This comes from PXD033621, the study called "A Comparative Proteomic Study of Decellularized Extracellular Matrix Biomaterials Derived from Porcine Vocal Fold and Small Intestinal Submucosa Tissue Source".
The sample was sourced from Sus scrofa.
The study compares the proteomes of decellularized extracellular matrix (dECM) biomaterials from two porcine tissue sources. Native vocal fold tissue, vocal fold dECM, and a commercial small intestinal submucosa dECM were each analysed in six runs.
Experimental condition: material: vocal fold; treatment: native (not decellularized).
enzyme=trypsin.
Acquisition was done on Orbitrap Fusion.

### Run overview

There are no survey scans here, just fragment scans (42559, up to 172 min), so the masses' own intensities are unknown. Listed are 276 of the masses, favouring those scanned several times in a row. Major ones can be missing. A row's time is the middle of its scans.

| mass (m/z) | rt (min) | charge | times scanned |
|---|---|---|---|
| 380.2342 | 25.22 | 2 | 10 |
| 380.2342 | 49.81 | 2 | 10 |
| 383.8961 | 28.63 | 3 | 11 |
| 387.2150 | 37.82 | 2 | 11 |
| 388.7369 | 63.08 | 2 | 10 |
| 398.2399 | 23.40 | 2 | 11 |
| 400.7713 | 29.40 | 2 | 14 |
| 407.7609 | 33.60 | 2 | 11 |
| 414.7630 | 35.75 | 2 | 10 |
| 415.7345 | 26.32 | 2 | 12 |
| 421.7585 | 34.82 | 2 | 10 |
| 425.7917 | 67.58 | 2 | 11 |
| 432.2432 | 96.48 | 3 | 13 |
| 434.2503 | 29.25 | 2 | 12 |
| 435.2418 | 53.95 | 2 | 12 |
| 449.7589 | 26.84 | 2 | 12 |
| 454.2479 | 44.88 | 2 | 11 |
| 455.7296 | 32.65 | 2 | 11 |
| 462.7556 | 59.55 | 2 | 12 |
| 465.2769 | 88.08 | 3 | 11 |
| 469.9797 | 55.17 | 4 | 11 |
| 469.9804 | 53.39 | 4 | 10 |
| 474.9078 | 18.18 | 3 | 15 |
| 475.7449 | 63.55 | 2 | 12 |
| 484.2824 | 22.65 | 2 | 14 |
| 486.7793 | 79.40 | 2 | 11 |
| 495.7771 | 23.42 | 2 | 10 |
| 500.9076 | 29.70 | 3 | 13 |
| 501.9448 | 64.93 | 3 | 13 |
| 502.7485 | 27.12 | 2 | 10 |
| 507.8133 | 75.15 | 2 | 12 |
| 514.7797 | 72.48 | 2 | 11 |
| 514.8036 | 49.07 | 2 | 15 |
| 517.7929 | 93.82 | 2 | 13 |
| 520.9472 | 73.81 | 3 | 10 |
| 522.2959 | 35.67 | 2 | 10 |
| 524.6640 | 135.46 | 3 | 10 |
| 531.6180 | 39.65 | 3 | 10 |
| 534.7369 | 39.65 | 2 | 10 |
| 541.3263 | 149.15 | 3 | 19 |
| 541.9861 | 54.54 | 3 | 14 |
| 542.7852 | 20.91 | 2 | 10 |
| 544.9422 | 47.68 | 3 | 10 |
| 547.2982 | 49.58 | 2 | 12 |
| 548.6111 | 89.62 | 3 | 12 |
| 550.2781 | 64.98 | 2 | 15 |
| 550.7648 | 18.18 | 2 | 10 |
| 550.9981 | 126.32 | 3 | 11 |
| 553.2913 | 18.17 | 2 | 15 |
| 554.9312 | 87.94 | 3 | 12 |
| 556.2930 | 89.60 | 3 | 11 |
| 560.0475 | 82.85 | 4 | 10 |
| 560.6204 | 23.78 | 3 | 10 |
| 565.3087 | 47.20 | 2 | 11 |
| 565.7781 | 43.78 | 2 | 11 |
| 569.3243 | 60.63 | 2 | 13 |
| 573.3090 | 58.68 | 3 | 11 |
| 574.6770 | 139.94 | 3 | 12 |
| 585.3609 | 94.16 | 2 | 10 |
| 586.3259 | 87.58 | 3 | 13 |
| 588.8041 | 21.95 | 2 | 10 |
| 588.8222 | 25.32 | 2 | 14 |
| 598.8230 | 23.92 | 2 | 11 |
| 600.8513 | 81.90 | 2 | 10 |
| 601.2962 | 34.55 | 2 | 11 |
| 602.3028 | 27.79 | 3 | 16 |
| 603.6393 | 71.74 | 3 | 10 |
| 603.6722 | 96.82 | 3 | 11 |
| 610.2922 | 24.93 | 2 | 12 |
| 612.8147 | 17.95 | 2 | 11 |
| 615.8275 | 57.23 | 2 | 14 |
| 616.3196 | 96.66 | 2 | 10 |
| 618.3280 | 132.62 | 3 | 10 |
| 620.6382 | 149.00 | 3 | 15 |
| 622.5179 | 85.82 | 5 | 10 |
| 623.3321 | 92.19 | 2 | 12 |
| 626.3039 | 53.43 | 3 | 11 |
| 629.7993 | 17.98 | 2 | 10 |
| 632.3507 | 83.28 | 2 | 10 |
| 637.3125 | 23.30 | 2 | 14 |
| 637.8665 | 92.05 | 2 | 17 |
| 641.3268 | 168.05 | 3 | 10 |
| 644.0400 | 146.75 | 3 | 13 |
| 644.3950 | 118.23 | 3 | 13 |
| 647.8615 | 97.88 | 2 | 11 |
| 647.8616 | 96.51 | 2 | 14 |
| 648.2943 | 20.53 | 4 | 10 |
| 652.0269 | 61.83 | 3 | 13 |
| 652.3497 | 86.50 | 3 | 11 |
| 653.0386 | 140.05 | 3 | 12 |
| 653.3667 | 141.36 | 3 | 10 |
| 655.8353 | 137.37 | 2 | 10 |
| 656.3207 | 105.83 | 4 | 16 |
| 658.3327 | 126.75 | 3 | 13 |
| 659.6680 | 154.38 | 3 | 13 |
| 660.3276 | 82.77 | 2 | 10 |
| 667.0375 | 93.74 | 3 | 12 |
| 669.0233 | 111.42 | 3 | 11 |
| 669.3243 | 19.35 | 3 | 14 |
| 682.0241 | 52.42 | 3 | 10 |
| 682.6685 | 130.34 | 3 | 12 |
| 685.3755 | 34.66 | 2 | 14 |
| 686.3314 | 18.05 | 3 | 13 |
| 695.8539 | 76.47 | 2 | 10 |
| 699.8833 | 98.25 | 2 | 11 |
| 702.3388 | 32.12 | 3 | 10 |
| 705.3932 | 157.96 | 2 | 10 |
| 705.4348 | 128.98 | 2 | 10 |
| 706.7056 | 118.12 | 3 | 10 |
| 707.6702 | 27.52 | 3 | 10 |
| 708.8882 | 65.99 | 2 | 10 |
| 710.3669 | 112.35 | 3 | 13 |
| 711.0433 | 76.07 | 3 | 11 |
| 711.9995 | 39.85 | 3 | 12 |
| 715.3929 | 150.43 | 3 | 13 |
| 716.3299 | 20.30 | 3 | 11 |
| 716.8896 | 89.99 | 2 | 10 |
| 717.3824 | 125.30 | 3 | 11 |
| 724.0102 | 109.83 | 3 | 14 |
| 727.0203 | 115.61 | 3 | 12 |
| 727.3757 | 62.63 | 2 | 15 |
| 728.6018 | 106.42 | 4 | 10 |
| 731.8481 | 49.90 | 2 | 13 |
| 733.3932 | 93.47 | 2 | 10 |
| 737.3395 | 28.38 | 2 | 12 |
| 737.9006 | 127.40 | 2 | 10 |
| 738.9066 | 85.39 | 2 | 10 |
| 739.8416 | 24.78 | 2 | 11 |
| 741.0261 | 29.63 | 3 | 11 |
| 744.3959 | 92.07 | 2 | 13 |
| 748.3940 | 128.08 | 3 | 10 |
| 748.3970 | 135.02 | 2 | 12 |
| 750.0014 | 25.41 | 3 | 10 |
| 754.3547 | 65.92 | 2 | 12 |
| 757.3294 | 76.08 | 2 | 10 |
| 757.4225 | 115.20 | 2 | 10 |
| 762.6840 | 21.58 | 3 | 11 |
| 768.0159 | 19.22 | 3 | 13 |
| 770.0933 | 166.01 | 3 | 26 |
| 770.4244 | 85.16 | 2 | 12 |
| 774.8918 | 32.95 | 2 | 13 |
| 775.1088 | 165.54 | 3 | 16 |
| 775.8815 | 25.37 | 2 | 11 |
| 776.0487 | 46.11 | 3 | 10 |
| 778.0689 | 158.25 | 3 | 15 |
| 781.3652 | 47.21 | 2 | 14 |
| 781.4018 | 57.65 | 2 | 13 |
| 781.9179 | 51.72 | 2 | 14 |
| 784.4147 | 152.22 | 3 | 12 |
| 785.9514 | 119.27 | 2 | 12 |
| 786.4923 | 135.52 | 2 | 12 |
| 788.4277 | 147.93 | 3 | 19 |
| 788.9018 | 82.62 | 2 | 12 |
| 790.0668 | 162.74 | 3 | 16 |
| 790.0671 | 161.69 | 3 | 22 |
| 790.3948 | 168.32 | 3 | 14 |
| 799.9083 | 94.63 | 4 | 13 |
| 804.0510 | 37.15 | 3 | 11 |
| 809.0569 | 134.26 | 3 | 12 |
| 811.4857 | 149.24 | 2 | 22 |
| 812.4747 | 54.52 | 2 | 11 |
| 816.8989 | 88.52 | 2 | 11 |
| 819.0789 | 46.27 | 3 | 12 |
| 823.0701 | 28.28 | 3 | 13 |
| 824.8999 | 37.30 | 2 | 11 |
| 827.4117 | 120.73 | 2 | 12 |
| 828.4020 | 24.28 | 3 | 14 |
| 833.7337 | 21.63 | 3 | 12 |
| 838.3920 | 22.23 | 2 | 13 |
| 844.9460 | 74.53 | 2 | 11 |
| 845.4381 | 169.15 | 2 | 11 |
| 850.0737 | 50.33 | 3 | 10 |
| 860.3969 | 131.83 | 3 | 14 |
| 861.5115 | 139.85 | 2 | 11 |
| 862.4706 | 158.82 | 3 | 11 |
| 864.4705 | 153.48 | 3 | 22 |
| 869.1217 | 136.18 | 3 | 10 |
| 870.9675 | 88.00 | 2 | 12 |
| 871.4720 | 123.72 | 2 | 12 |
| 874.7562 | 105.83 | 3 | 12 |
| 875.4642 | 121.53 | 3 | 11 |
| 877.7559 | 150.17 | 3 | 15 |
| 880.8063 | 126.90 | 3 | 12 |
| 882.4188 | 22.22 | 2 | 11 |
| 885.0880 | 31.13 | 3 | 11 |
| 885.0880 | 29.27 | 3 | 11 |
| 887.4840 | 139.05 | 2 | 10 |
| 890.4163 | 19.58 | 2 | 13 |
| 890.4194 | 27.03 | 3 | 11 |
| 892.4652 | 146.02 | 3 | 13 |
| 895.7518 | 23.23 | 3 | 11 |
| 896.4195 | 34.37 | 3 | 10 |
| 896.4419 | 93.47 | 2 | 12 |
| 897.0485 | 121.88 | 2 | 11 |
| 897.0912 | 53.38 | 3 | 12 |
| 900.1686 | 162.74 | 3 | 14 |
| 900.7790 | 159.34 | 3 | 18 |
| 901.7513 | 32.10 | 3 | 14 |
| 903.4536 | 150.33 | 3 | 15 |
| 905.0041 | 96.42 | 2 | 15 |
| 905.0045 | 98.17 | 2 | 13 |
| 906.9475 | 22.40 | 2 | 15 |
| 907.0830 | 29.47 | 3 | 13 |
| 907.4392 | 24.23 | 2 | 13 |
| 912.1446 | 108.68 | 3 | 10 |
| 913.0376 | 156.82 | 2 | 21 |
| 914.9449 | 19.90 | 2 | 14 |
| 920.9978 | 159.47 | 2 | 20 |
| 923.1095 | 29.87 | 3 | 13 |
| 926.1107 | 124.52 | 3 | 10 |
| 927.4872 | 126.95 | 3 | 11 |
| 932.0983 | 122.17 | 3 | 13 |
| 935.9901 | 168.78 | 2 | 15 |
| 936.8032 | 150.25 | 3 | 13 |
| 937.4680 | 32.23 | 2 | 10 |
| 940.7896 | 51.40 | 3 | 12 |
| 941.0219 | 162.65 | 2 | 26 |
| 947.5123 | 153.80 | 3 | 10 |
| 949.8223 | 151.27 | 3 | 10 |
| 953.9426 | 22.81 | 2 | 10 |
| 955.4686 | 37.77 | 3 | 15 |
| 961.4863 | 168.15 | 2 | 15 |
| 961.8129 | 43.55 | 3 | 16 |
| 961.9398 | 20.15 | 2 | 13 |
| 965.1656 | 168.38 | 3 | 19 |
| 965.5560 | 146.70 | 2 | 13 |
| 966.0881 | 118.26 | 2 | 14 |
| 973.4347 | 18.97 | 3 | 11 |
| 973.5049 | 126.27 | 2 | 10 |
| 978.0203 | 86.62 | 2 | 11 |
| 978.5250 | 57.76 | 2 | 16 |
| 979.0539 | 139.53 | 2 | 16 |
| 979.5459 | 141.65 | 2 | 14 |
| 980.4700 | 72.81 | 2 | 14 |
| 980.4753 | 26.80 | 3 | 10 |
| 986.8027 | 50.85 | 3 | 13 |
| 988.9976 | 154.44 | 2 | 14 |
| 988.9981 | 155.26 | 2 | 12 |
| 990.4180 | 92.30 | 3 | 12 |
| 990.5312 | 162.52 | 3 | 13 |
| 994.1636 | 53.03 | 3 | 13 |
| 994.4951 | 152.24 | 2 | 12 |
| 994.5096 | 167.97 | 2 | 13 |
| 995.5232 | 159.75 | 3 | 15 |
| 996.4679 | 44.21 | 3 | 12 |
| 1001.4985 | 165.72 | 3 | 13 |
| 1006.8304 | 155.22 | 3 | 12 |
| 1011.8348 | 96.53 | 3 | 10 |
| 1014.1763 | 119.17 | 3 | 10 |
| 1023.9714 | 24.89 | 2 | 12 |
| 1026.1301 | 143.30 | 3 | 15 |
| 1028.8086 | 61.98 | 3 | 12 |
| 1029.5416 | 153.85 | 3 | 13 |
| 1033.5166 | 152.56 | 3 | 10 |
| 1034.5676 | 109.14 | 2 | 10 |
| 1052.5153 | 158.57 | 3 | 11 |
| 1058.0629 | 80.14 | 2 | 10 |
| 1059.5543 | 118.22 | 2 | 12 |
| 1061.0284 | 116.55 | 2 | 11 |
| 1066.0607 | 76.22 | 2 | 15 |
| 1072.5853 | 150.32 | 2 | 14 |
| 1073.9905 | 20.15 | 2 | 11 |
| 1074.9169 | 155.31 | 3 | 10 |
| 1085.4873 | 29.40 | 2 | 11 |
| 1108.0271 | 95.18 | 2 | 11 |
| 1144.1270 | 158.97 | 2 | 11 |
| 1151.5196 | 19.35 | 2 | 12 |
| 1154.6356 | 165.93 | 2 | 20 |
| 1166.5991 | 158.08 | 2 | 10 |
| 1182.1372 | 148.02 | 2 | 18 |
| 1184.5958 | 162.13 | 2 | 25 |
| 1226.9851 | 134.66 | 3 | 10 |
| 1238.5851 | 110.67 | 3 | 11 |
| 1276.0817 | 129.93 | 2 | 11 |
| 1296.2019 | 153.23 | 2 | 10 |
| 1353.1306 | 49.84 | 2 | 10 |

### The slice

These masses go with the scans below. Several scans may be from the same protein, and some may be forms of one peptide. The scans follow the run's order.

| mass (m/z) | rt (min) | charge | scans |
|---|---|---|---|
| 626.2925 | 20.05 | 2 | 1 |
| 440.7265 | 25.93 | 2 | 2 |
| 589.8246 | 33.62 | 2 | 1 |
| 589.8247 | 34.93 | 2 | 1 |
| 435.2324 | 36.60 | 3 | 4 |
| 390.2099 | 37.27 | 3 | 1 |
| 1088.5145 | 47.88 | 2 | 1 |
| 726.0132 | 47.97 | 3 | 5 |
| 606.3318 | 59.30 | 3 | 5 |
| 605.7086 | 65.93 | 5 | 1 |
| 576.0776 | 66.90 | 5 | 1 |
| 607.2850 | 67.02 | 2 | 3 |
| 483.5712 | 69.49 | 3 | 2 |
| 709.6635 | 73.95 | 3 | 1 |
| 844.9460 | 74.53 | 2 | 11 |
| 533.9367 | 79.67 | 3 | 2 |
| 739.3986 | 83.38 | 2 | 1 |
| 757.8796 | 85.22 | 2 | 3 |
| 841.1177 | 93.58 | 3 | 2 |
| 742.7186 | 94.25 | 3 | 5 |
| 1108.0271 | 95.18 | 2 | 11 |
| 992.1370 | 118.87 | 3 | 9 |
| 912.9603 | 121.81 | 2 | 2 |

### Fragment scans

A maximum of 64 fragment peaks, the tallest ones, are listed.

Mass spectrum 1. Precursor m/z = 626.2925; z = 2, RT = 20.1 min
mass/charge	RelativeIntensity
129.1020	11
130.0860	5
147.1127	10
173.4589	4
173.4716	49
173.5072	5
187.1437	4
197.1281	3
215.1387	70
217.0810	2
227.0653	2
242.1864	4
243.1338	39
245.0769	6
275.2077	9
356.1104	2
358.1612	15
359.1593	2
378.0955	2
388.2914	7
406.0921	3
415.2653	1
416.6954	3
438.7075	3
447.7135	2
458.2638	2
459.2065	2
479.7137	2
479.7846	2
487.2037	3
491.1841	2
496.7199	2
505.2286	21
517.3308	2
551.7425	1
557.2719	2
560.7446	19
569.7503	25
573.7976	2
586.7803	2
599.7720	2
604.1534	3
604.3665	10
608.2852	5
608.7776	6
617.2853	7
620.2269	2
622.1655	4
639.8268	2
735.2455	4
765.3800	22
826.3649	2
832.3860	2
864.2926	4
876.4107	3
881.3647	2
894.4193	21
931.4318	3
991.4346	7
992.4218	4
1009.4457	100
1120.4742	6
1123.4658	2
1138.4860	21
What it could be:
1) LEDEC[+58.0055]SELKK [high]
Peak labels: 147.1127 y1 | 275.2077 y2 | 388.2914 y3 | 517.3308 y4 | 604.3665 y5 | 765.3800 y6 | 894.4193 y7 | 447.7135 y7²⁺ | 1009.4457 y8 | 505.2286 y8²⁺ | 1138.4860 y9 | 569.7503 y9²⁺ | 243.1338 b2 | 358.1612 b3 | 487.2037 b4 | 735.2455 b6 | 864.2926 b7 | 129.1020 y1-H2O | 130.0860 y1-NH3 | 876.4107 y7-H2O | 438.7075 y7-H2O²⁺ | 991.4346 y8-H2O | 992.4218 y8-NH3 | 496.7199 y8-NH3²⁺ | 1120.4742 y9-H2O | 560.7446 y9-H2O²⁺ | 215.1387 a2 | 459.2065 a4 | 617.2853 precursor-H2O²⁺ | 217.0810 internal-SE | 227.0653 internal-ED-H2O | 242.1864 internal-LK | 245.0769 internal-ED | 378.0955 internal-EC[+58.0055]S | 406.0921 internal-DEC[+58.0055] | 458.2638 internal-SELK

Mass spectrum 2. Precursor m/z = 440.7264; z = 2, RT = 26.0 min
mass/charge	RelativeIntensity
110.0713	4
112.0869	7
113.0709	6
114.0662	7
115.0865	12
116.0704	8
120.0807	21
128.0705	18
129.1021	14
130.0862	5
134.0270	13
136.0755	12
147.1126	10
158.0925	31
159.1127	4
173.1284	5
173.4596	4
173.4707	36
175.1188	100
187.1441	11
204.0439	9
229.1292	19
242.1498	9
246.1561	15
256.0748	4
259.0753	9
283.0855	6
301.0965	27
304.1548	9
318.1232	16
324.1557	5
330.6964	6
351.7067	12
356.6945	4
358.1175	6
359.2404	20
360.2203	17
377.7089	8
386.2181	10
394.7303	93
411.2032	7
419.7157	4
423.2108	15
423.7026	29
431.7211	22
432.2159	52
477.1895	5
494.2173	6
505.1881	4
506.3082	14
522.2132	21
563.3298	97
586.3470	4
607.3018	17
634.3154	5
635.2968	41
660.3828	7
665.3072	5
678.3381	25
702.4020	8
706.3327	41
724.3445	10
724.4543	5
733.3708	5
What it could be:
1) C[+58.0055]RGFLAR [high]
Peak labels: 175.1188 y1 | 246.1561 y2 | 359.2404 y3 | 506.3082 y4 | 563.3298 y5 | 360.2203 y6²⁺ | 318.1232 b2 | 522.2132 b4 | 635.2968 b5 | 706.3327 b6 | 158.0925 y1-NH3 | 229.1292 y2-NH3 | 702.4020 y6-NH3 | 351.7067 y6-NH3²⁺ | 301.0965 b2-NH3 | 358.1175 b3-NH3 | 505.1881 b4-NH3 | 134.0270 a1 | 494.2173 a4 | 607.3018 a5 | 678.3381 a6 | 431.7211 precursor-H2O²⁺ | 432.2159 precursor-NH3²⁺ | 112.0869 immonium R-NH3 | 120.0807 immonium F

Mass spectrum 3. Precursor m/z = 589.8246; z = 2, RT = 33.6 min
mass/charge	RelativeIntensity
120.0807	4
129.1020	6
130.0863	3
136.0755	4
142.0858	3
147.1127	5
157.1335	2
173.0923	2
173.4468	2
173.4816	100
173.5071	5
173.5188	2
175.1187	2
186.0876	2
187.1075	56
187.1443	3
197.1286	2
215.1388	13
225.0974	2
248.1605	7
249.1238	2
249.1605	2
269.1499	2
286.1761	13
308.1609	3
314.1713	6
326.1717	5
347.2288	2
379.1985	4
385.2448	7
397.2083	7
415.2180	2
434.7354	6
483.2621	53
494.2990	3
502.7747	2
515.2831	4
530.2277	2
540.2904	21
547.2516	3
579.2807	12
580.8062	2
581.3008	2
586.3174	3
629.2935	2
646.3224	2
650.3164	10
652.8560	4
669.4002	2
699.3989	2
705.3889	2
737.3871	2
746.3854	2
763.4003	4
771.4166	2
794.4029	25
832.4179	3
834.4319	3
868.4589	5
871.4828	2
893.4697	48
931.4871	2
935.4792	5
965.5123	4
What it could be:
1) VK[+58.0055]VGNEFVTK [medium]
Peak labels: 147.1127 y1 | 248.1605 y2 | 347.2288 y3 | 494.2990 y4 | 737.3871 y6 | 794.4029 y7 | 893.4697 y8 | 540.2904 y9²⁺ | 286.1761 b2 | 385.2448 b3 | 832.4179 b7 | 931.4871 b8 | 129.1020 y1-H2O | 130.0863 y1-NH3 | 269.1499 b2-NH3 | 120.0807 immonium F

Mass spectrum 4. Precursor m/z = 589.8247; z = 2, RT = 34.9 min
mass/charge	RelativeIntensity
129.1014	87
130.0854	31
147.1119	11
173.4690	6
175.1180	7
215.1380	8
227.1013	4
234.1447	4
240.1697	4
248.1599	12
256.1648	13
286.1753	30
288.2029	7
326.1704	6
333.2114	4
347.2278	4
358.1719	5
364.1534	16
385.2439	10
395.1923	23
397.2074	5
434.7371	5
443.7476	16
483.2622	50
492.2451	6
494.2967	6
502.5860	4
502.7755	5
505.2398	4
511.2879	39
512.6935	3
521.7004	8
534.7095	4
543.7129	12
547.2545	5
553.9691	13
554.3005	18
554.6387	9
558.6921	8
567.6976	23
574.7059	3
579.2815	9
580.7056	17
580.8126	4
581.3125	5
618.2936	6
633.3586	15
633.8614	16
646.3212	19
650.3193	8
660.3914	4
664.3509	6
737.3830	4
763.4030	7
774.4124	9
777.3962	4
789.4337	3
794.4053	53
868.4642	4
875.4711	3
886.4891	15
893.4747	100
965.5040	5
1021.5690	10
What it could be: unidentified

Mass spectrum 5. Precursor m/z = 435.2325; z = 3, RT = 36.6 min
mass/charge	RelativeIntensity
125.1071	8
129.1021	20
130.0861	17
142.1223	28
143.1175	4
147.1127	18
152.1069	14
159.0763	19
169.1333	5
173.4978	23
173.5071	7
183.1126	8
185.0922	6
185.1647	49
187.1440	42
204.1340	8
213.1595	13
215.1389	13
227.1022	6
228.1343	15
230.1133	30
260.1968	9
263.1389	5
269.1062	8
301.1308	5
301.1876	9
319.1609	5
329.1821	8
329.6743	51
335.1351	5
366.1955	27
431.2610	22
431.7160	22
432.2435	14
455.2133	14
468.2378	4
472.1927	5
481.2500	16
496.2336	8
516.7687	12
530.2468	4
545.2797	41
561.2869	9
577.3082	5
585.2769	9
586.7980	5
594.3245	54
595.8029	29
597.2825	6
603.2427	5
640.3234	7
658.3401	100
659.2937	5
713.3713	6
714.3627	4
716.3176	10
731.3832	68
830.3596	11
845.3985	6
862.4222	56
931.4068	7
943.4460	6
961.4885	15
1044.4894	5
What it could be:
1) LTGAVMHYGNLK [high]
Peak labels: 147.1127 y1 | 260.1968 y2 | 431.2610 y4 | 594.3245 y5 | 731.3832 y6 | 366.1955 y6²⁺ | 862.4222 y7 | 431.7160 y7²⁺ | 961.4885 y8 | 481.2500 y8²⁺ | 516.7687 y9²⁺ | 545.2797 y10²⁺ | 595.8029 y11²⁺ | 215.1389 b2 | 1044.4894 b10 | 129.1021 y1-H2O | 130.0861 y1-NH3 | 714.3627 y6-NH3 | 845.3985 y7-NH3 | 586.7980 y11-H2O²⁺ | 187.1440 a2 | 159.0763 internal-TG | 228.1343 internal-NL | 230.1133 internal-TGA | 269.1062 internal-MH | 301.1308 internal-HY | 329.1821 internal-TGAV | 335.1351 internal-YGN | 472.1927 internal-HYGN

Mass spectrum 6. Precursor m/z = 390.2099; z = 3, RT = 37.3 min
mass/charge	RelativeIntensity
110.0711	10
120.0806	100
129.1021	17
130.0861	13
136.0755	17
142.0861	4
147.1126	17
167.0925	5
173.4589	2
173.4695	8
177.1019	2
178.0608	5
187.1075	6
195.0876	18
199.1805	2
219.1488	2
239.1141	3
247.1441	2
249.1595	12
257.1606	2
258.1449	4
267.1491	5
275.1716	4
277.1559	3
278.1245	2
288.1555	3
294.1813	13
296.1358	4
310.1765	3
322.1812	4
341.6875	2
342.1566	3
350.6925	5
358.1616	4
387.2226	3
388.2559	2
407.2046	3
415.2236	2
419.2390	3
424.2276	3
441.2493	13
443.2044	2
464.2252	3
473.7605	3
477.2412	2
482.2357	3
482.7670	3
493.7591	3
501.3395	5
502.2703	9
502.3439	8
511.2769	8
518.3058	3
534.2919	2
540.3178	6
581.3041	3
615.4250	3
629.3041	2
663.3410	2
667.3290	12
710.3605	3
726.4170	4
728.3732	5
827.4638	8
What it could be:
1) FGHTK[+58.0055]VFFK [medium]
Peak labels: 147.1126 y1 | 294.1813 y2 | 441.2493 y3 | 540.3178 y4 | 726.4170 y5 | 827.4638 y6 | 482.7670 y7²⁺ | 322.1812 y7³⁺ | 511.2769 y8²⁺ | 342.1566 b3 | 443.2044 b4 | 629.3041 b5 | 728.3732 b6 | 129.1021 y1-H2O | 130.0861 y1-NH3 | 277.1559 y2-NH3 | 424.2276 y3-NH3 | 473.7605 y7-H2O²⁺ | 502.2703 y8-H2O²⁺ | 710.3605 b6-H2O | 177.1019 a2 | 167.0925 internal-GH-CO | 195.0876 internal-GH | 219.1488 internal-VF-CO | 239.1141 internal-HT | 247.1441 internal-VF | 278.1245 internal-GHT-H2O | 288.1555 internal-TK[+58.0055] | 296.1358 internal-GHT | 387.2226 internal-TK[+58.0055]V | 482.2357 internal-GHTK[+58.0055] | 534.2919 internal-TK[+58.0055]VF | 110.0711 immonium H | 120.0806 immonium F

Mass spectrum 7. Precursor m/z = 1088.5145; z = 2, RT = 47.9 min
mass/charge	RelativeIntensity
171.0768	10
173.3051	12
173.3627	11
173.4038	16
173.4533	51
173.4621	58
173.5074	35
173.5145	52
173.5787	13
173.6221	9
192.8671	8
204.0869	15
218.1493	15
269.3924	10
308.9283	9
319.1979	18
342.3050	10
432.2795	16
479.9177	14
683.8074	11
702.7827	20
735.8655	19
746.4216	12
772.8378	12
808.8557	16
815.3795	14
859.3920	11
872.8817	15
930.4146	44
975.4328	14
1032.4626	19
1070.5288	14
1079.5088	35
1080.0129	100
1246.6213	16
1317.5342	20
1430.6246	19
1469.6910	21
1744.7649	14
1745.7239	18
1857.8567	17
What it could be:
1) EVTERAEDEEEINAELTAK [fairly high]
Peak labels: 218.1493 y2 | 319.1979 y3 | 432.2795 y4 | 1246.6213 y11 | 815.3795 b7 | 930.4146 b8 | 1317.5342 b11 | 1430.6246 b12 | 772.8378 b13²⁺ | 1744.7649 b15 | 872.8817 b15²⁺ | 1857.8567 b16 | 1079.5088 precursor-H2O²⁺ | 1080.0129 precursor-NH3²⁺

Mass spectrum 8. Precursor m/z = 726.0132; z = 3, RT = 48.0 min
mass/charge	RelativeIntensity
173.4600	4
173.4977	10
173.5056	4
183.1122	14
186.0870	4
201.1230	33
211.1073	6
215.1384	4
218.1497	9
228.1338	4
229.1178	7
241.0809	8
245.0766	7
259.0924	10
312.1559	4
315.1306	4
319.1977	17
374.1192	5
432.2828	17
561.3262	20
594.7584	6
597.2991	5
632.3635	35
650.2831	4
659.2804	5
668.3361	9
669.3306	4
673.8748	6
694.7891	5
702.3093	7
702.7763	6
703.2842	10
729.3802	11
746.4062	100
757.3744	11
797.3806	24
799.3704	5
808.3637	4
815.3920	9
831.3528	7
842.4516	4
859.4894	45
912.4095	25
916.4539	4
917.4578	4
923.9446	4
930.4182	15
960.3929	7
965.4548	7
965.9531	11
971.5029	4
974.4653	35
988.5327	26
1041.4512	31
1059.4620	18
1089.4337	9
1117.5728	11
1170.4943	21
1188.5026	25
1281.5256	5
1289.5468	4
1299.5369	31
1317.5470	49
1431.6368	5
Same neutral mass as scan 7, in a different charge state and at about the same time. The peaks in common include scan 7's b7, b8, b11, y2, y3 and y4.
What it could be:
1) EVTERAEDEEEINAELTAK [high]
Peak labels: 218.1497 y2 | 319.1977 y3 | 432.2828 y4 | 561.3262 y5 | 632.3635 y6 | 746.4062 y7 | 859.4894 y8 | 988.5327 y9 | 1117.5728 y10 | 923.9446 y16²⁺ | 974.4653 y17²⁺ | 229.1178 b2 | 815.3920 b7 | 930.4182 b8 | 1059.4620 b9 | 1188.5026 b10 | 594.7584 b10²⁺ | 1317.5470 b11 | 659.2804 b11²⁺ | 808.3637 b14²⁺ | 729.3802 y7-NH3 | 971.5029 y9-NH3 | 965.4548 y17-H2O²⁺ | 965.9531 y17-NH3²⁺ | 211.1073 b2-H2O | 312.1559 b3-H2O | 597.2991 b5-H2O | 668.3361 b6-H2O | 797.3806 b7-H2O | 912.4095 b8-H2O | 1041.4512 b9-H2O | 1170.4943 b10-H2O | 1299.5369 b11-H2O | 201.1230 a2 | 1289.5468 a11 | 186.0870 internal-NA | 215.1384 internal-LT | 228.1338 internal-IN | 241.0809 internal-EE-H2O | 245.0766 internal-ED | 259.0924 internal-EE | 315.1306 internal-NAE | 374.1192 internal-EDE

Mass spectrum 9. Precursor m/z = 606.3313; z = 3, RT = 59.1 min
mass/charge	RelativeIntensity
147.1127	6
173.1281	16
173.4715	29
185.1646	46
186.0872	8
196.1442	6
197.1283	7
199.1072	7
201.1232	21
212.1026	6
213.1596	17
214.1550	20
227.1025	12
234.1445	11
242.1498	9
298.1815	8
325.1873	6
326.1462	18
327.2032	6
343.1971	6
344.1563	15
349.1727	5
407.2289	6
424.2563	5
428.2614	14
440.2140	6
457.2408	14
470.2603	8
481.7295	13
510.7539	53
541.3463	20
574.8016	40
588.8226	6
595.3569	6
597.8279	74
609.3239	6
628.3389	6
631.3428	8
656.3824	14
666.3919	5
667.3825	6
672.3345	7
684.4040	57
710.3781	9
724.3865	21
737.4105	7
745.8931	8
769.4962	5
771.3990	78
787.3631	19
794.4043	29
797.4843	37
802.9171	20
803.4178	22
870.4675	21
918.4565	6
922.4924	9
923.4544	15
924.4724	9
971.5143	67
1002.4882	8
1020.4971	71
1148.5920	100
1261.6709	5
What it could be:
1) VLNASAIPEGQFIDSKK [high]
Peak labels: 147.1127 y1 | 737.4105 y6 | 922.4924 y8 | 1148.5920 y10 | 574.8016 y10²⁺ | 1261.6709 y11 | 631.3428 y11²⁺ | 710.3781 y13²⁺ | 745.8931 y14²⁺ | 802.9171 y15²⁺ | 213.1596 b2 | 327.2032 b3 | 794.4043 y15-NH3²⁺ | 185.1646 a2 | 343.1971 internal-ASAI | 344.1563 internal-NASA | 672.3345 internal-PEGQFI | 803.4178 y15²⁺ isotope

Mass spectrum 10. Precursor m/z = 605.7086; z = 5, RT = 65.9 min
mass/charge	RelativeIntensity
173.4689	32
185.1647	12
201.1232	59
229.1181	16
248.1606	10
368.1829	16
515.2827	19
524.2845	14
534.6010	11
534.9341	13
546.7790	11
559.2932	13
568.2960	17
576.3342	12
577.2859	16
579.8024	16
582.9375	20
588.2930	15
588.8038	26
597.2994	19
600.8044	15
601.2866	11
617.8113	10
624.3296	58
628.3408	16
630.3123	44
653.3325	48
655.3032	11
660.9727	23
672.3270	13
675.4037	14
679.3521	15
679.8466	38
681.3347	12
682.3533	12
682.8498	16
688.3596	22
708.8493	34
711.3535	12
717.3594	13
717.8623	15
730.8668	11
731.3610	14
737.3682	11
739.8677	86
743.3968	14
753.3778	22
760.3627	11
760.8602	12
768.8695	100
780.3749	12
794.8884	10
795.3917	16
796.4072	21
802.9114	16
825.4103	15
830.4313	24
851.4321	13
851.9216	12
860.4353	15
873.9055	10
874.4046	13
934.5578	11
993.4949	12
What it could be: not identified

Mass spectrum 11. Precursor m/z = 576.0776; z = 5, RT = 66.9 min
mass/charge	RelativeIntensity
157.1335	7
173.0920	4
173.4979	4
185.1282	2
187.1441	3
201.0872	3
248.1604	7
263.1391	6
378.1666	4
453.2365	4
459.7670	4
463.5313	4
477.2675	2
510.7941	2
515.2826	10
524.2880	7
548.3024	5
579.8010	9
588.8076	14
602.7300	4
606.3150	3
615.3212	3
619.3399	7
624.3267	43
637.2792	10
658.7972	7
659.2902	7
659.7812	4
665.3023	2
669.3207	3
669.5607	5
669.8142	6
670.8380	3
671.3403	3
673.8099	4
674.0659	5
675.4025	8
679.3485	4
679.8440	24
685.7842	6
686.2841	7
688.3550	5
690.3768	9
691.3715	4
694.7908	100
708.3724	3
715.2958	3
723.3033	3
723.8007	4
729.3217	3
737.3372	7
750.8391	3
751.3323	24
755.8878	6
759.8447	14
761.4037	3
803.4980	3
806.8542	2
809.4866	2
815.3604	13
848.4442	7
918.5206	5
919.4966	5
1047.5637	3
What it could be:
1) ALQEAHQQTLDDLQAEEDKVNTLTK with a calcium ion in place of two protons (+37.947 Da) (unlocalised) [low]
Peak labels: 248.1604 y2 | 675.4025 y6 | 803.4980 y7 | 918.5206 y8 | 459.7670 y8²⁺ | 1047.5637 y9 | 524.2880 y9²⁺ | 588.8076 y10²⁺ | 624.3267 y11²⁺ | 688.3550 y12²⁺ | 185.1282 b2 | 637.2792 b11²⁺ | 694.7908 b12²⁺ | 751.3323 b13²⁺ | 815.3604 b14²⁺ | 515.2826 y9-H2O²⁺ | 579.8010 y10-H2O²⁺ | 615.3212 y11-H2O²⁺ | 679.3485 y12-H2O²⁺ | 679.8440 y12-NH3²⁺ | 685.7842 b12-H2O²⁺ | 686.2841 b12-NH3²⁺ | 806.8542 b14-NH3²⁺ | 157.1335 a2 | 173.0920 internal-EA-CO | 201.0872 internal-EA

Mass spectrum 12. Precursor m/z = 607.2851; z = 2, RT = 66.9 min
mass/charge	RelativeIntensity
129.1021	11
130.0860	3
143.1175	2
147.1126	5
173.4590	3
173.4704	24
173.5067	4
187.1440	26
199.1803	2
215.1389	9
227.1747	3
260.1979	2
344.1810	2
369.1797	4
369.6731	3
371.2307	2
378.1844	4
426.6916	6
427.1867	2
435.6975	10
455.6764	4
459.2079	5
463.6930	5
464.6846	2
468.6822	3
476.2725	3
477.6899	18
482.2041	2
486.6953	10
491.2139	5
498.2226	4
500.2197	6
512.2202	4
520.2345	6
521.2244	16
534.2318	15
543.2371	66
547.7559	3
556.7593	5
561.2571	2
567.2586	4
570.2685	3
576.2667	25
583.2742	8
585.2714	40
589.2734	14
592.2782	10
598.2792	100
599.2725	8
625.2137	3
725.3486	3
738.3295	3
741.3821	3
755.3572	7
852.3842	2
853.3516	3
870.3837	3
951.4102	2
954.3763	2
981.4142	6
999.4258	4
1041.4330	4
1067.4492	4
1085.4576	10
What it could be: not identified

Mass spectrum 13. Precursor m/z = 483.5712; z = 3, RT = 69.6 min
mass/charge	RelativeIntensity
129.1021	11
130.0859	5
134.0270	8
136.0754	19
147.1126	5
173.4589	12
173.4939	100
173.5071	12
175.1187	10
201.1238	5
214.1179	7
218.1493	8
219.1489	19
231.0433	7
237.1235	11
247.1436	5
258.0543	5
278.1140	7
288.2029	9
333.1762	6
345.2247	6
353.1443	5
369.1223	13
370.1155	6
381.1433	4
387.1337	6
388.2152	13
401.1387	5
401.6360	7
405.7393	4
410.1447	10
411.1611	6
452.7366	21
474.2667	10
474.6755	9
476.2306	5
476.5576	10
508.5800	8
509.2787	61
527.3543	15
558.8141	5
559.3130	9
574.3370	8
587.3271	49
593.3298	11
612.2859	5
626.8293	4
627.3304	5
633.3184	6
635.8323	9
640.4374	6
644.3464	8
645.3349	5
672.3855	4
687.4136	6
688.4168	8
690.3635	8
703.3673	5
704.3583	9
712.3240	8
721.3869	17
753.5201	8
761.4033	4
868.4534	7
What it could be:
1) C[+58.0055]NGVLEGIRIC[+58.0055]R [high]
Peak labels: 175.1187 y1 | 388.2152 y6²⁺ | 452.7366 y7²⁺ | 509.2787 y8²⁺ | 558.8141 y9²⁺ | 587.3271 y10²⁺ | 644.3464 y11²⁺ | 635.8323 y11-NH3²⁺ | 258.0543 b2-H2O | 134.0270 a1

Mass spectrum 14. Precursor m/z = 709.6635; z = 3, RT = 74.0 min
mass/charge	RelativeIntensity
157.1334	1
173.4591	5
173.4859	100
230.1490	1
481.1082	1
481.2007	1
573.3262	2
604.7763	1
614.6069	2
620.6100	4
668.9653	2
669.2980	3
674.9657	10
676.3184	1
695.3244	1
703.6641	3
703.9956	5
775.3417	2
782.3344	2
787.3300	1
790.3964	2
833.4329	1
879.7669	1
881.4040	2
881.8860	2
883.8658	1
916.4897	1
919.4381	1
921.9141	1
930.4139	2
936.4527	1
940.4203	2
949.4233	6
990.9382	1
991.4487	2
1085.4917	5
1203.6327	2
What it could be:
1) TKLEQQVDDLEGSLEQEK, carrying a calcium ion in place of two protons (+37.947 Da) at an undetermined site [low]
Peak labels: 790.3964 y7 | 919.4381 y8 | 949.4233 y16²⁺ | 230.1490 b2 | 604.7763 b10²⁺ | 669.2980 b11²⁺ | 990.9382 b17²⁺ | 883.8658 y15-H2O²⁺ | 940.4203 y16-H2O²⁺ | 703.6641 precursor-H2O³⁺ | 703.9956 precursor-NH3³⁺ | 991.4487 b17²⁺ isotope

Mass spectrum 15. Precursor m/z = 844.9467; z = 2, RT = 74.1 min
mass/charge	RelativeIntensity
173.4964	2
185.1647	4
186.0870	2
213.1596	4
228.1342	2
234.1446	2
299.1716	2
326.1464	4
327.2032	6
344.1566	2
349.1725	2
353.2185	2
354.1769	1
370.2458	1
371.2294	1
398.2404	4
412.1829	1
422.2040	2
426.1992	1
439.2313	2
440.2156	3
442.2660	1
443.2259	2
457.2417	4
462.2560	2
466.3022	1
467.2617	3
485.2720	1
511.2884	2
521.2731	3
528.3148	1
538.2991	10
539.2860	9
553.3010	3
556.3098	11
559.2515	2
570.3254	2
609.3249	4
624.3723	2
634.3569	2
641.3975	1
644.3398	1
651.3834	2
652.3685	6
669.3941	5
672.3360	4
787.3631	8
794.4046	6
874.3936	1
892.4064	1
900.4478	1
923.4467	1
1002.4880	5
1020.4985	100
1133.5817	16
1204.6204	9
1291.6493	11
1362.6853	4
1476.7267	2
Compared with scan 9, the neutral mass is about 128.09 Da lighter. Shared peaks include that scan's b2 and b3. Shifted by that mass: that scan's y6 to 609.3249 (y5 here), y8 to 794.4046 (y7 here), y10 to 1020.4985 (y9 here), y11 to 1133.5817 (y10 here).
What it could be:
1) VLNASAIPEGQFIDSK [high]
Peak labels: 234.1446 y2 | 349.1725 y3 | 462.2560 y4 | 609.3249 y5 | 794.4046 y7 | 923.4467 y8 | 1020.4985 y9 | 1133.5817 y10 | 1204.6204 y11 | 1291.6493 y12 | 1362.6853 y13 | 1476.7267 y14 | 213.1596 b2 | 327.2032 b3 | 398.2404 b4 | 485.2720 b5 | 556.3098 b6 | 669.3941 b7 | 1002.4880 y9-H2O | 467.2617 b5-H2O | 538.2991 b6-H2O | 539.2860 b6-NH3 | 651.3834 b7-H2O | 652.3685 b7-NH3 | 185.1647 a2 | 370.2458 a4 | 528.3148 a6 | 641.3975 a7 | 186.0870 internal-NA | 228.1342 internal-LN | 299.1716 internal-LNA | 344.1566 internal-NASA | 412.1829 internal-PEGQ | 559.2515 internal-PEGQF | 672.3360 internal-PEGQFI

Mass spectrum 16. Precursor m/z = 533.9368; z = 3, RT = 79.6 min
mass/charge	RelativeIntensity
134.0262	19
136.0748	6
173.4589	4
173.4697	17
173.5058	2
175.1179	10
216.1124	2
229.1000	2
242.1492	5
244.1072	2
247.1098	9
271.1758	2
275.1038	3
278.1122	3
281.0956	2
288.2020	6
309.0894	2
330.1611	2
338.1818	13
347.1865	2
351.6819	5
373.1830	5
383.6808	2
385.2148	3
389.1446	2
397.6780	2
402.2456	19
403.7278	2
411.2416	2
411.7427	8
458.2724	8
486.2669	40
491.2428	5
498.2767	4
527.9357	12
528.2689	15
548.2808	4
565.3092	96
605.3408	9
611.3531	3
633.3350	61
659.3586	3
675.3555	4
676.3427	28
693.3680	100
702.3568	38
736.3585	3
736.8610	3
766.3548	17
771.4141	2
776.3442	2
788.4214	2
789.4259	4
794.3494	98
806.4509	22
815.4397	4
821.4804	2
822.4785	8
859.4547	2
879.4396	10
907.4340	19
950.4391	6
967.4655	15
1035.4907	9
What it could be:
1) RESIFC[+58.0055]IQYNIR [high]
Peak labels: 175.1179 y1 | 288.2020 y2 | 402.2456 y3 | 565.3092 y4 | 693.3680 y5 | 347.1865 y5²⁺ | 806.4509 y6 | 403.7278 y6²⁺ | 967.4655 y7 | 373.1830 b3 | 486.2669 b4 | 633.3350 b5 | 794.3494 b6 | 397.6780 b6²⁺ | 907.4340 b7 | 1035.4907 b8 | 271.1758 y2-NH3 | 385.2148 y3-NH3 | 548.2808 y4-NH3 | 676.3427 y5-NH3 | 789.4259 y6-NH3 | 950.4391 y7-NH3 | 776.3442 b6-H2O | 458.2724 a4 | 605.3408 a5 | 766.3548 a6 | 879.4396 a7 | 527.9357 precursor-H2O³⁺ | 242.1492 internal-IQ | 247.1098 internal-C[+58.0055]I-CO | 275.1038 internal-C[+58.0055]I | 278.1122 internal-YN | 281.0956 internal-FC[+58.0055]-CO | 309.0894 internal-FC[+58.0055] | 136.0748 immonium Y | 528.2689 precursor-H2O³⁺ isotope

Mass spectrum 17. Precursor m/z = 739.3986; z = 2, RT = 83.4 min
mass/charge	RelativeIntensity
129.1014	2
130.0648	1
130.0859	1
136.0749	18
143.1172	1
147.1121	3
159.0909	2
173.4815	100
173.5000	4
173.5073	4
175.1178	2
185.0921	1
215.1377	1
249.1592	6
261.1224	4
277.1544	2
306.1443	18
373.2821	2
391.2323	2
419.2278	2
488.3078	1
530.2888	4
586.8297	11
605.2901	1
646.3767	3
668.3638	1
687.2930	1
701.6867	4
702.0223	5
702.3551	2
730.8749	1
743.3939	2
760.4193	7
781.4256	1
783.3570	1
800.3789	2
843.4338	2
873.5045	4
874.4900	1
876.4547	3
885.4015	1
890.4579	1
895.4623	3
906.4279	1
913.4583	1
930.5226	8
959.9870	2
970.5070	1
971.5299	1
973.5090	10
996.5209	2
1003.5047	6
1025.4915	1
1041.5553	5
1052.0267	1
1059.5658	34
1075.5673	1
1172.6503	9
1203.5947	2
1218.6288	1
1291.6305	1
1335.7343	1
What it could be:
1) AAYLQ[+0.9840]GLNSADLLK [high]
Peak labels: 147.1121 y1 | 373.2821 y3 | 488.3078 y4 | 646.3767 y6 | 760.4193 y7 | 873.5045 y8 | 930.5226 y9 | 1059.5658 y10 | 530.2888 y10²⁺ | 1172.6503 y11 | 586.8297 y11²⁺ | 668.3638 y12²⁺ | 306.1443 b3 | 419.2278 b4 | 605.2901 b6 | 129.1014 y1-H2O | 130.0859 y1-NH3 | 743.3939 y7-NH3 | 1041.5553 y10-H2O | 391.2323 a4 | 249.1592 internal-YL-CO | 277.1544 internal-YL | 136.0749 immonium Y

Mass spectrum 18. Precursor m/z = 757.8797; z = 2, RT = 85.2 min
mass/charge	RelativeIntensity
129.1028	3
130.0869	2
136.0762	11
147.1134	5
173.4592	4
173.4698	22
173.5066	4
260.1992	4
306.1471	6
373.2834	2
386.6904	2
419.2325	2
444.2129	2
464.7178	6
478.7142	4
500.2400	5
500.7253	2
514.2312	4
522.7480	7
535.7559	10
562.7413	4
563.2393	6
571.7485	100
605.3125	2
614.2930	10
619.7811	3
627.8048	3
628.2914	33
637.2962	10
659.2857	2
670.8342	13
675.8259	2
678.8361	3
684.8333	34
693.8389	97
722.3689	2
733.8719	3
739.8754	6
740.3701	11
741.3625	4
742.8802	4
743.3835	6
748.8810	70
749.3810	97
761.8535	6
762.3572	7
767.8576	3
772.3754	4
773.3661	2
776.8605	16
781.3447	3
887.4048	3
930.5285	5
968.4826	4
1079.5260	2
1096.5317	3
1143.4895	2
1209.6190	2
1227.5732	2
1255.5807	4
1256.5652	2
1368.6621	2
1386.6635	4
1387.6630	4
Relative to scan 17, this peptide measures about 36.96 Da heavier. Shared peaks include scan 17's b3, b4, y1 and y3. Moved by the same mass, divided by the ion's charge: scan 17's y10 to 1096.5317, y11 to 1209.6190, y11²⁺ to 605.3125.
What it could be:
1) AAYLQGLNSADLLK + a calcium ion in place of two protons (+37.947 Da) (site open) [medium]
Peak labels: 147.1134 y1 | 260.1992 y2 | 373.2834 y3 | 968.4826 y9 | 1096.5317 y10 | 1209.6190 y11 | 605.3125 y11²⁺ | 722.3689 y13²⁺ | 306.1471 b3 | 419.2325 b4 | 1255.5807 b12 | 1368.6621 b13 | 129.1028 y1-H2O | 130.0869 y1-NH3 | 781.3447 y7-NH3 | 1079.5260 y10-NH3 | 1227.5732 a12 | 748.8810 precursor-H2O²⁺ | 749.3810 precursor-NH3²⁺ | 136.0762 immonium Y

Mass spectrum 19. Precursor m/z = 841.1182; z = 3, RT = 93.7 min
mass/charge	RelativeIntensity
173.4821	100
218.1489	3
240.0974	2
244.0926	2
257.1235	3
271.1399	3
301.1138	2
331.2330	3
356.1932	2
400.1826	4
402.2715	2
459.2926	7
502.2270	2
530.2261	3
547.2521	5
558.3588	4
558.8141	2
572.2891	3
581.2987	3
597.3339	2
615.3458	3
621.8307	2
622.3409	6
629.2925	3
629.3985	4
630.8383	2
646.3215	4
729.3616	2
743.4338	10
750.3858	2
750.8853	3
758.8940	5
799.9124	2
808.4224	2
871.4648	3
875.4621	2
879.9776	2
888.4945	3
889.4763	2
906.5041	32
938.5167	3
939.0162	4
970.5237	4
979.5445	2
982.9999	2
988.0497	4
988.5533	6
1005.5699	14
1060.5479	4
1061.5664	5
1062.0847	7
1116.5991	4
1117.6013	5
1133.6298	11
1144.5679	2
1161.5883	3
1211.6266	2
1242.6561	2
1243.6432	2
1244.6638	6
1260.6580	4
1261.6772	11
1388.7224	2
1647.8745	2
What it could be:
1) VGNEFVTKGQTVQQVYNAVGALAK [high]
Peak labels: 218.1489 y2 | 331.2330 y3 | 402.2715 y4 | 459.2926 y5 | 558.3588 y6 | 629.3985 y7 | 743.4338 y8 | 906.5041 y9 | 1005.5699 y10 | 1133.6298 y11 | 1261.6772 y12 | 938.5167 y18²⁺ | 988.0497 y19²⁺ | 1211.6266 y23²⁺ | 271.1399 b3 | 400.1826 b4 | 547.2521 b5 | 646.3215 b6 | 875.4621 b8 | 1060.5479 b10 | 1161.5883 b11 | 581.2987 b11²⁺ | 1260.6580 b12 | 630.8383 b12²⁺ | 1388.7224 b13 | 758.8940 b14²⁺ | 808.4224 b15²⁺ | 889.4763 y9-NH3 | 988.5533 y10-NH3 | 1116.5991 y11-NH3 | 558.8141 y11-NH3²⁺ | 1244.6638 y12-NH3 | 979.5445 y19-NH3²⁺ | 1117.6013 y21-NH3²⁺ | 530.2261 b5-NH3 | 629.2925 b6-NH3 | 729.3616 b7-H2O | 1144.5679 b11-NH3 | 572.2891 b11-H2O²⁺ | 1242.6561 b12-H2O | 1243.6432 b12-NH3 | 621.8307 b12-H2O²⁺ | 750.3858 b14-NH3²⁺ | 799.9124 b15-NH3²⁺ | 244.0926 internal-NE | 257.1235 internal-QQ | 301.1138 internal-GNE | 356.1932 internal-VQQ | 750.8853 b14-NH3²⁺ isotope | 939.0162 y18²⁺ isotope

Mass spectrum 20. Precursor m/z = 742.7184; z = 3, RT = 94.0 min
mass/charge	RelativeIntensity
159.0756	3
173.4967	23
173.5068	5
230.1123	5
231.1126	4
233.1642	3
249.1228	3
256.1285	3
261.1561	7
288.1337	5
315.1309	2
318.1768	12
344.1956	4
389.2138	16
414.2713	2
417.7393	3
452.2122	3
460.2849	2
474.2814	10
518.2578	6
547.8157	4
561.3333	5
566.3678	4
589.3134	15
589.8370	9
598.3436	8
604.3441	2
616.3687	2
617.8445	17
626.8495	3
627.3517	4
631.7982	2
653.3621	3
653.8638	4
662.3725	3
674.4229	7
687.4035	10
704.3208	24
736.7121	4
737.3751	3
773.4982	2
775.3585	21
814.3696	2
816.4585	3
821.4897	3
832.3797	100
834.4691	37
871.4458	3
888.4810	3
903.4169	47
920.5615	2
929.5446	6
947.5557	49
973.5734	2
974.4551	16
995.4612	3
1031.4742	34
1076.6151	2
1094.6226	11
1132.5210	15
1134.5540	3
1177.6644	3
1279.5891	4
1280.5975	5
What it could be:
1) SSVKTLAFLFTGAAGADAEAGGGK [high]
Peak labels: 261.1561 y3 | 318.1768 y4 | 389.2138 y5 | 518.2578 y6 | 704.3208 y8 | 775.3585 y9 | 832.3797 y10 | 903.4169 y11 | 452.2122 y11²⁺ | 974.4551 y12 | 1031.4742 y13 | 1132.5210 y14 | 1279.5891 y15 | 616.3687 b6 | 687.4035 b7 | 834.4691 b8 | 417.7393 b8²⁺ | 947.5557 b9 | 474.2814 b9²⁺ | 1094.6226 b10 | 547.8157 b10²⁺ | 598.3436 b11²⁺ | 626.8495 b12²⁺ | 662.3725 b13²⁺ | 814.3696 y10-H2O | 256.1285 b3-H2O | 816.4585 b8-H2O | 929.5446 b9-H2O | 1076.6151 b10-H2O | 1177.6644 b11-H2O | 617.8445 b12-H2O²⁺ | 653.3621 b13-H2O²⁺ | 736.7121 precursor-H2O³⁺ | 159.0756 internal-TG | 230.1123 internal-TGA | 231.1126 internal-FT-H2O | 249.1228 internal-FT | 315.1309 internal-AGAD | 414.2713 internal-KTLA | 627.3517 b12²⁺ isotope | 653.8638 b13-H2O²⁺ isotope | 1280.5975 y15 isotope

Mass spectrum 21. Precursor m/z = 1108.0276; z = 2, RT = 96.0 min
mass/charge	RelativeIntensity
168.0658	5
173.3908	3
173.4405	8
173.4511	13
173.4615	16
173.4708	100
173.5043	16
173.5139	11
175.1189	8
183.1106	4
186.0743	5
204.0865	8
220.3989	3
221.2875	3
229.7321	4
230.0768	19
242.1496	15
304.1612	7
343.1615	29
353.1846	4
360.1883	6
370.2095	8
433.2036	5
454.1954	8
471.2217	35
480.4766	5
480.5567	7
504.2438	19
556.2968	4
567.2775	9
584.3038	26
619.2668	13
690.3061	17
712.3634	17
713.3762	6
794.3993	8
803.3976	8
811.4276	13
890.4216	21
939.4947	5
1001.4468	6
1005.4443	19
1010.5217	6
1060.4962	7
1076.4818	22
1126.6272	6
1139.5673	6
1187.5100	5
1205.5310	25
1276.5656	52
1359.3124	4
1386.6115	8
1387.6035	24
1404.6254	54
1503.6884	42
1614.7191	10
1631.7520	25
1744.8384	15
What it could be:
1) NDLQLQVQAEADSLADAEER [high]
Peak labels: 175.1189 y1 | 304.1612 y2 | 433.2036 y3 | 504.2438 y4 | 619.2668 y5 | 690.3061 y6 | 803.3976 y7 | 890.4216 y8 | 1005.4443 y9 | 1076.4818 y10 | 1205.5310 y11 | 1276.5656 y12 | 1404.6254 y13 | 1503.6884 y14 | 1631.7520 y15 | 1744.8384 y16 | 230.0768 b2 | 343.1615 b3 | 471.2217 b4 | 584.3038 b5 | 712.3634 b6 | 811.4276 b7 | 939.4947 b8 | 1010.5217 b9 | 1139.5673 b10 | 1187.5100 y11-H2O | 1386.6115 y13-H2O | 1387.6035 y13-NH3 | 1614.7191 y15-NH3 | 454.1954 b4-NH3 | 567.2775 b5-NH3 | 794.3993 b7-NH3 | 242.1496 internal-LQ | 370.2095 internal-QLQ

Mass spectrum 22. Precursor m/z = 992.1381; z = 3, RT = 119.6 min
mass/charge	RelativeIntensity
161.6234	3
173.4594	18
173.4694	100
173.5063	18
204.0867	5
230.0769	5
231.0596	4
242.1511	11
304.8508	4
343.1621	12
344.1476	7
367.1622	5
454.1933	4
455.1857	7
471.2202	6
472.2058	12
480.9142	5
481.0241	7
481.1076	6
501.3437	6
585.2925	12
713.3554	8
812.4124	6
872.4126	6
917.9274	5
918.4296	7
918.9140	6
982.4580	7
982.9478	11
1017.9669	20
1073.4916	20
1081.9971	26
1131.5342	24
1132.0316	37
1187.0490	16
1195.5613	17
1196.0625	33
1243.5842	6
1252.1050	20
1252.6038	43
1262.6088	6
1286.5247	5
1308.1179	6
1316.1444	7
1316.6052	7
What it could be:
1) N[+0.9840]DLQLQVQAEADSLADAEERC[+58.0055]DQLIK [low]
2) NDLQ[+0.9840]LQVQAEADSLADAEERC[+58.0055]DQLIK [very low]
Positional isomers that this scan does not fully resolve.
Peak labels under the best match: 501.3437 y4 | 1262.6088 y10 | 917.9274 y16²⁺ | 982.4580 y17²⁺ | 1017.9669 y18²⁺ | 1081.9971 y19²⁺ | 1131.5342 y20²⁺ | 1195.5613 y21²⁺ | 1252.1050 y22²⁺ | 1316.1444 y23²⁺ | 231.0596 b2 | 344.1476 b3 | 472.2058 b4 | 585.2925 b5 | 713.3554 b6 | 812.4124 b7 | 1073.4916 y19-NH3²⁺ | 1187.0490 y21-NH3²⁺ | 1243.5842 y22-NH3²⁺ | 454.1933 b4-H2O | 455.1857 b4-NH3 | 918.4296 y16²⁺ isotope | 1132.0316 y20²⁺ isotope | 1196.0625 y21²⁺ isotope | 1252.6038 y22²⁺ isotope

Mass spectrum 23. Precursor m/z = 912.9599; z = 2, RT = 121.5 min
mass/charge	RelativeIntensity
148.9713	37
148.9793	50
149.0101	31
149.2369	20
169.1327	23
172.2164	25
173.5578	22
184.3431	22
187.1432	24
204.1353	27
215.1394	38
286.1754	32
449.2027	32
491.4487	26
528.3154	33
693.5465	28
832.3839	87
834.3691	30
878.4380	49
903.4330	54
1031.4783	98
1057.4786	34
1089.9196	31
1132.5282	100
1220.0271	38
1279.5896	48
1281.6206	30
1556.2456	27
Compared with scan 20, the neutral mass is about 401.23 Da lighter. The peaks in common include scan 20's y10, y13, y14 and y15. Moved by the same mass: scan 20's b6 to 215.1394 (b2 here), b7 to 286.1754 (b3 here).
What it could be:
1) TLAFLFTGAAGADAEAGGGK [fairly high]
Peak labels: 204.1353 y2 | 832.3839 y10 | 1031.4783 y13 | 1132.5282 y14 | 1279.5896 y15 | 215.1394 b2 | 286.1754 b3 | 528.3154 b5-H2O | 187.1432 a2

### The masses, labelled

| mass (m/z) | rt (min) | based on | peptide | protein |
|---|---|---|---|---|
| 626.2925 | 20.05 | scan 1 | LEDEC[+58.0055]SELKK | MYH1 (or a close relative) |
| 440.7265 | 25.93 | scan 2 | C[+58.0055]RGFLAR | MYH1 (or a close relative) |
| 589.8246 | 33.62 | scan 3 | VK[+58.0055]VGNEFVTK (uncertain) | MYH1 (or a close relative), if the peptide is right |
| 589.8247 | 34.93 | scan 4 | unlabelled | - |
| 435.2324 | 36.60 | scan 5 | LTGAVMHYGNLK | MYH1 (or a close relative) |
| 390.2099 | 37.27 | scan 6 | FGHTK[+58.0055]VFFK (uncertain) | MYH1 (or a close relative), if the peptide is right |
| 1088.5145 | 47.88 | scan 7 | EVTERAEDEEEINAELTAK | MYH1 (or a close relative) |
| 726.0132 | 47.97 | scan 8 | EVTERAEDEEEINAELTAK | MYH1 (or a close relative) |
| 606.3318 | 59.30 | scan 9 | VLNASAIPEGQFIDSKK | MYH1 (or a close relative) |
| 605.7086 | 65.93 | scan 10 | unlabelled | - |
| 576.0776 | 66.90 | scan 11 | ALQEAHQQTLDDLQAEEDKVNTLTK, carrying a calcium ion in place of two protons (+37.947 Da) at an undetermined site (only a guess) | MYH1 (or a close relative), if the peptide is right |
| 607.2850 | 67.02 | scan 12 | unlabelled | - |
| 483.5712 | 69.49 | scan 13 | C[+58.0055]NGVLEGIRIC[+58.0055]R | MYH1 (or a close relative) |
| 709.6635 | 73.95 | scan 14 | TKLEQQVDDLEGSLEQEK plus a calcium ion in place of two protons (+37.947 Da), site not determined (only a guess) | MYH1 (or a close relative), if the peptide is right |
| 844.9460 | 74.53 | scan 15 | VLNASAIPEGQFIDSK | MYH1 (or a close relative) |
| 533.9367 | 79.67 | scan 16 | RESIFC[+58.0055]IQYNIR | MYH1 (or a close relative) |
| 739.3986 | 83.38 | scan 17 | AAYLQ[+0.9840]GLNSADLLK | MYH1 (or a close relative) |
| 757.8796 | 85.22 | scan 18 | AAYLQGLNSADLLK, carrying a calcium ion in place of two protons (+37.947 Da) at an undetermined site (uncertain) | MYH1 (or a close relative), if the peptide is right |
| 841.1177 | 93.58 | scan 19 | VGNEFVTKGQTVQQVYNAVGALAK | MYH1 (or a close relative) |
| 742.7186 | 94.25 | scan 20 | SSVKTLAFLFTGAAGADAEAGGGK | MYH1 |
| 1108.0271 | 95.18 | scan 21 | NDLQLQVQAEADSLADAEER | MYH1 |
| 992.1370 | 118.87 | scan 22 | N[+0.9840]DLQLQVQAEADSLADAEERC[+58.0055]DQLIK (site uncertain) | MYH1 |
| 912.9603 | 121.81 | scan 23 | TLAFLFTGAAGADAEAGGGK | MYH1 |

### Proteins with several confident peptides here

- Scans 1, 2, 5, 7, 8, 9, 13, 15, 16, 17, 19, 20, 21, 22 and 23: 14 peptides of Myosin-1 (MYH1, Q9TV61). These scans cover residues 355-366, 387-400, 409-432, 615-638, 699-710, 728-744, 796-802, 812-823, 889-914, 925-943 and 947-956 of its 1939 residues. 10 of the peptides could also come from a close relative. Scans 3, 6, 11, 14 and 18 may belong here too.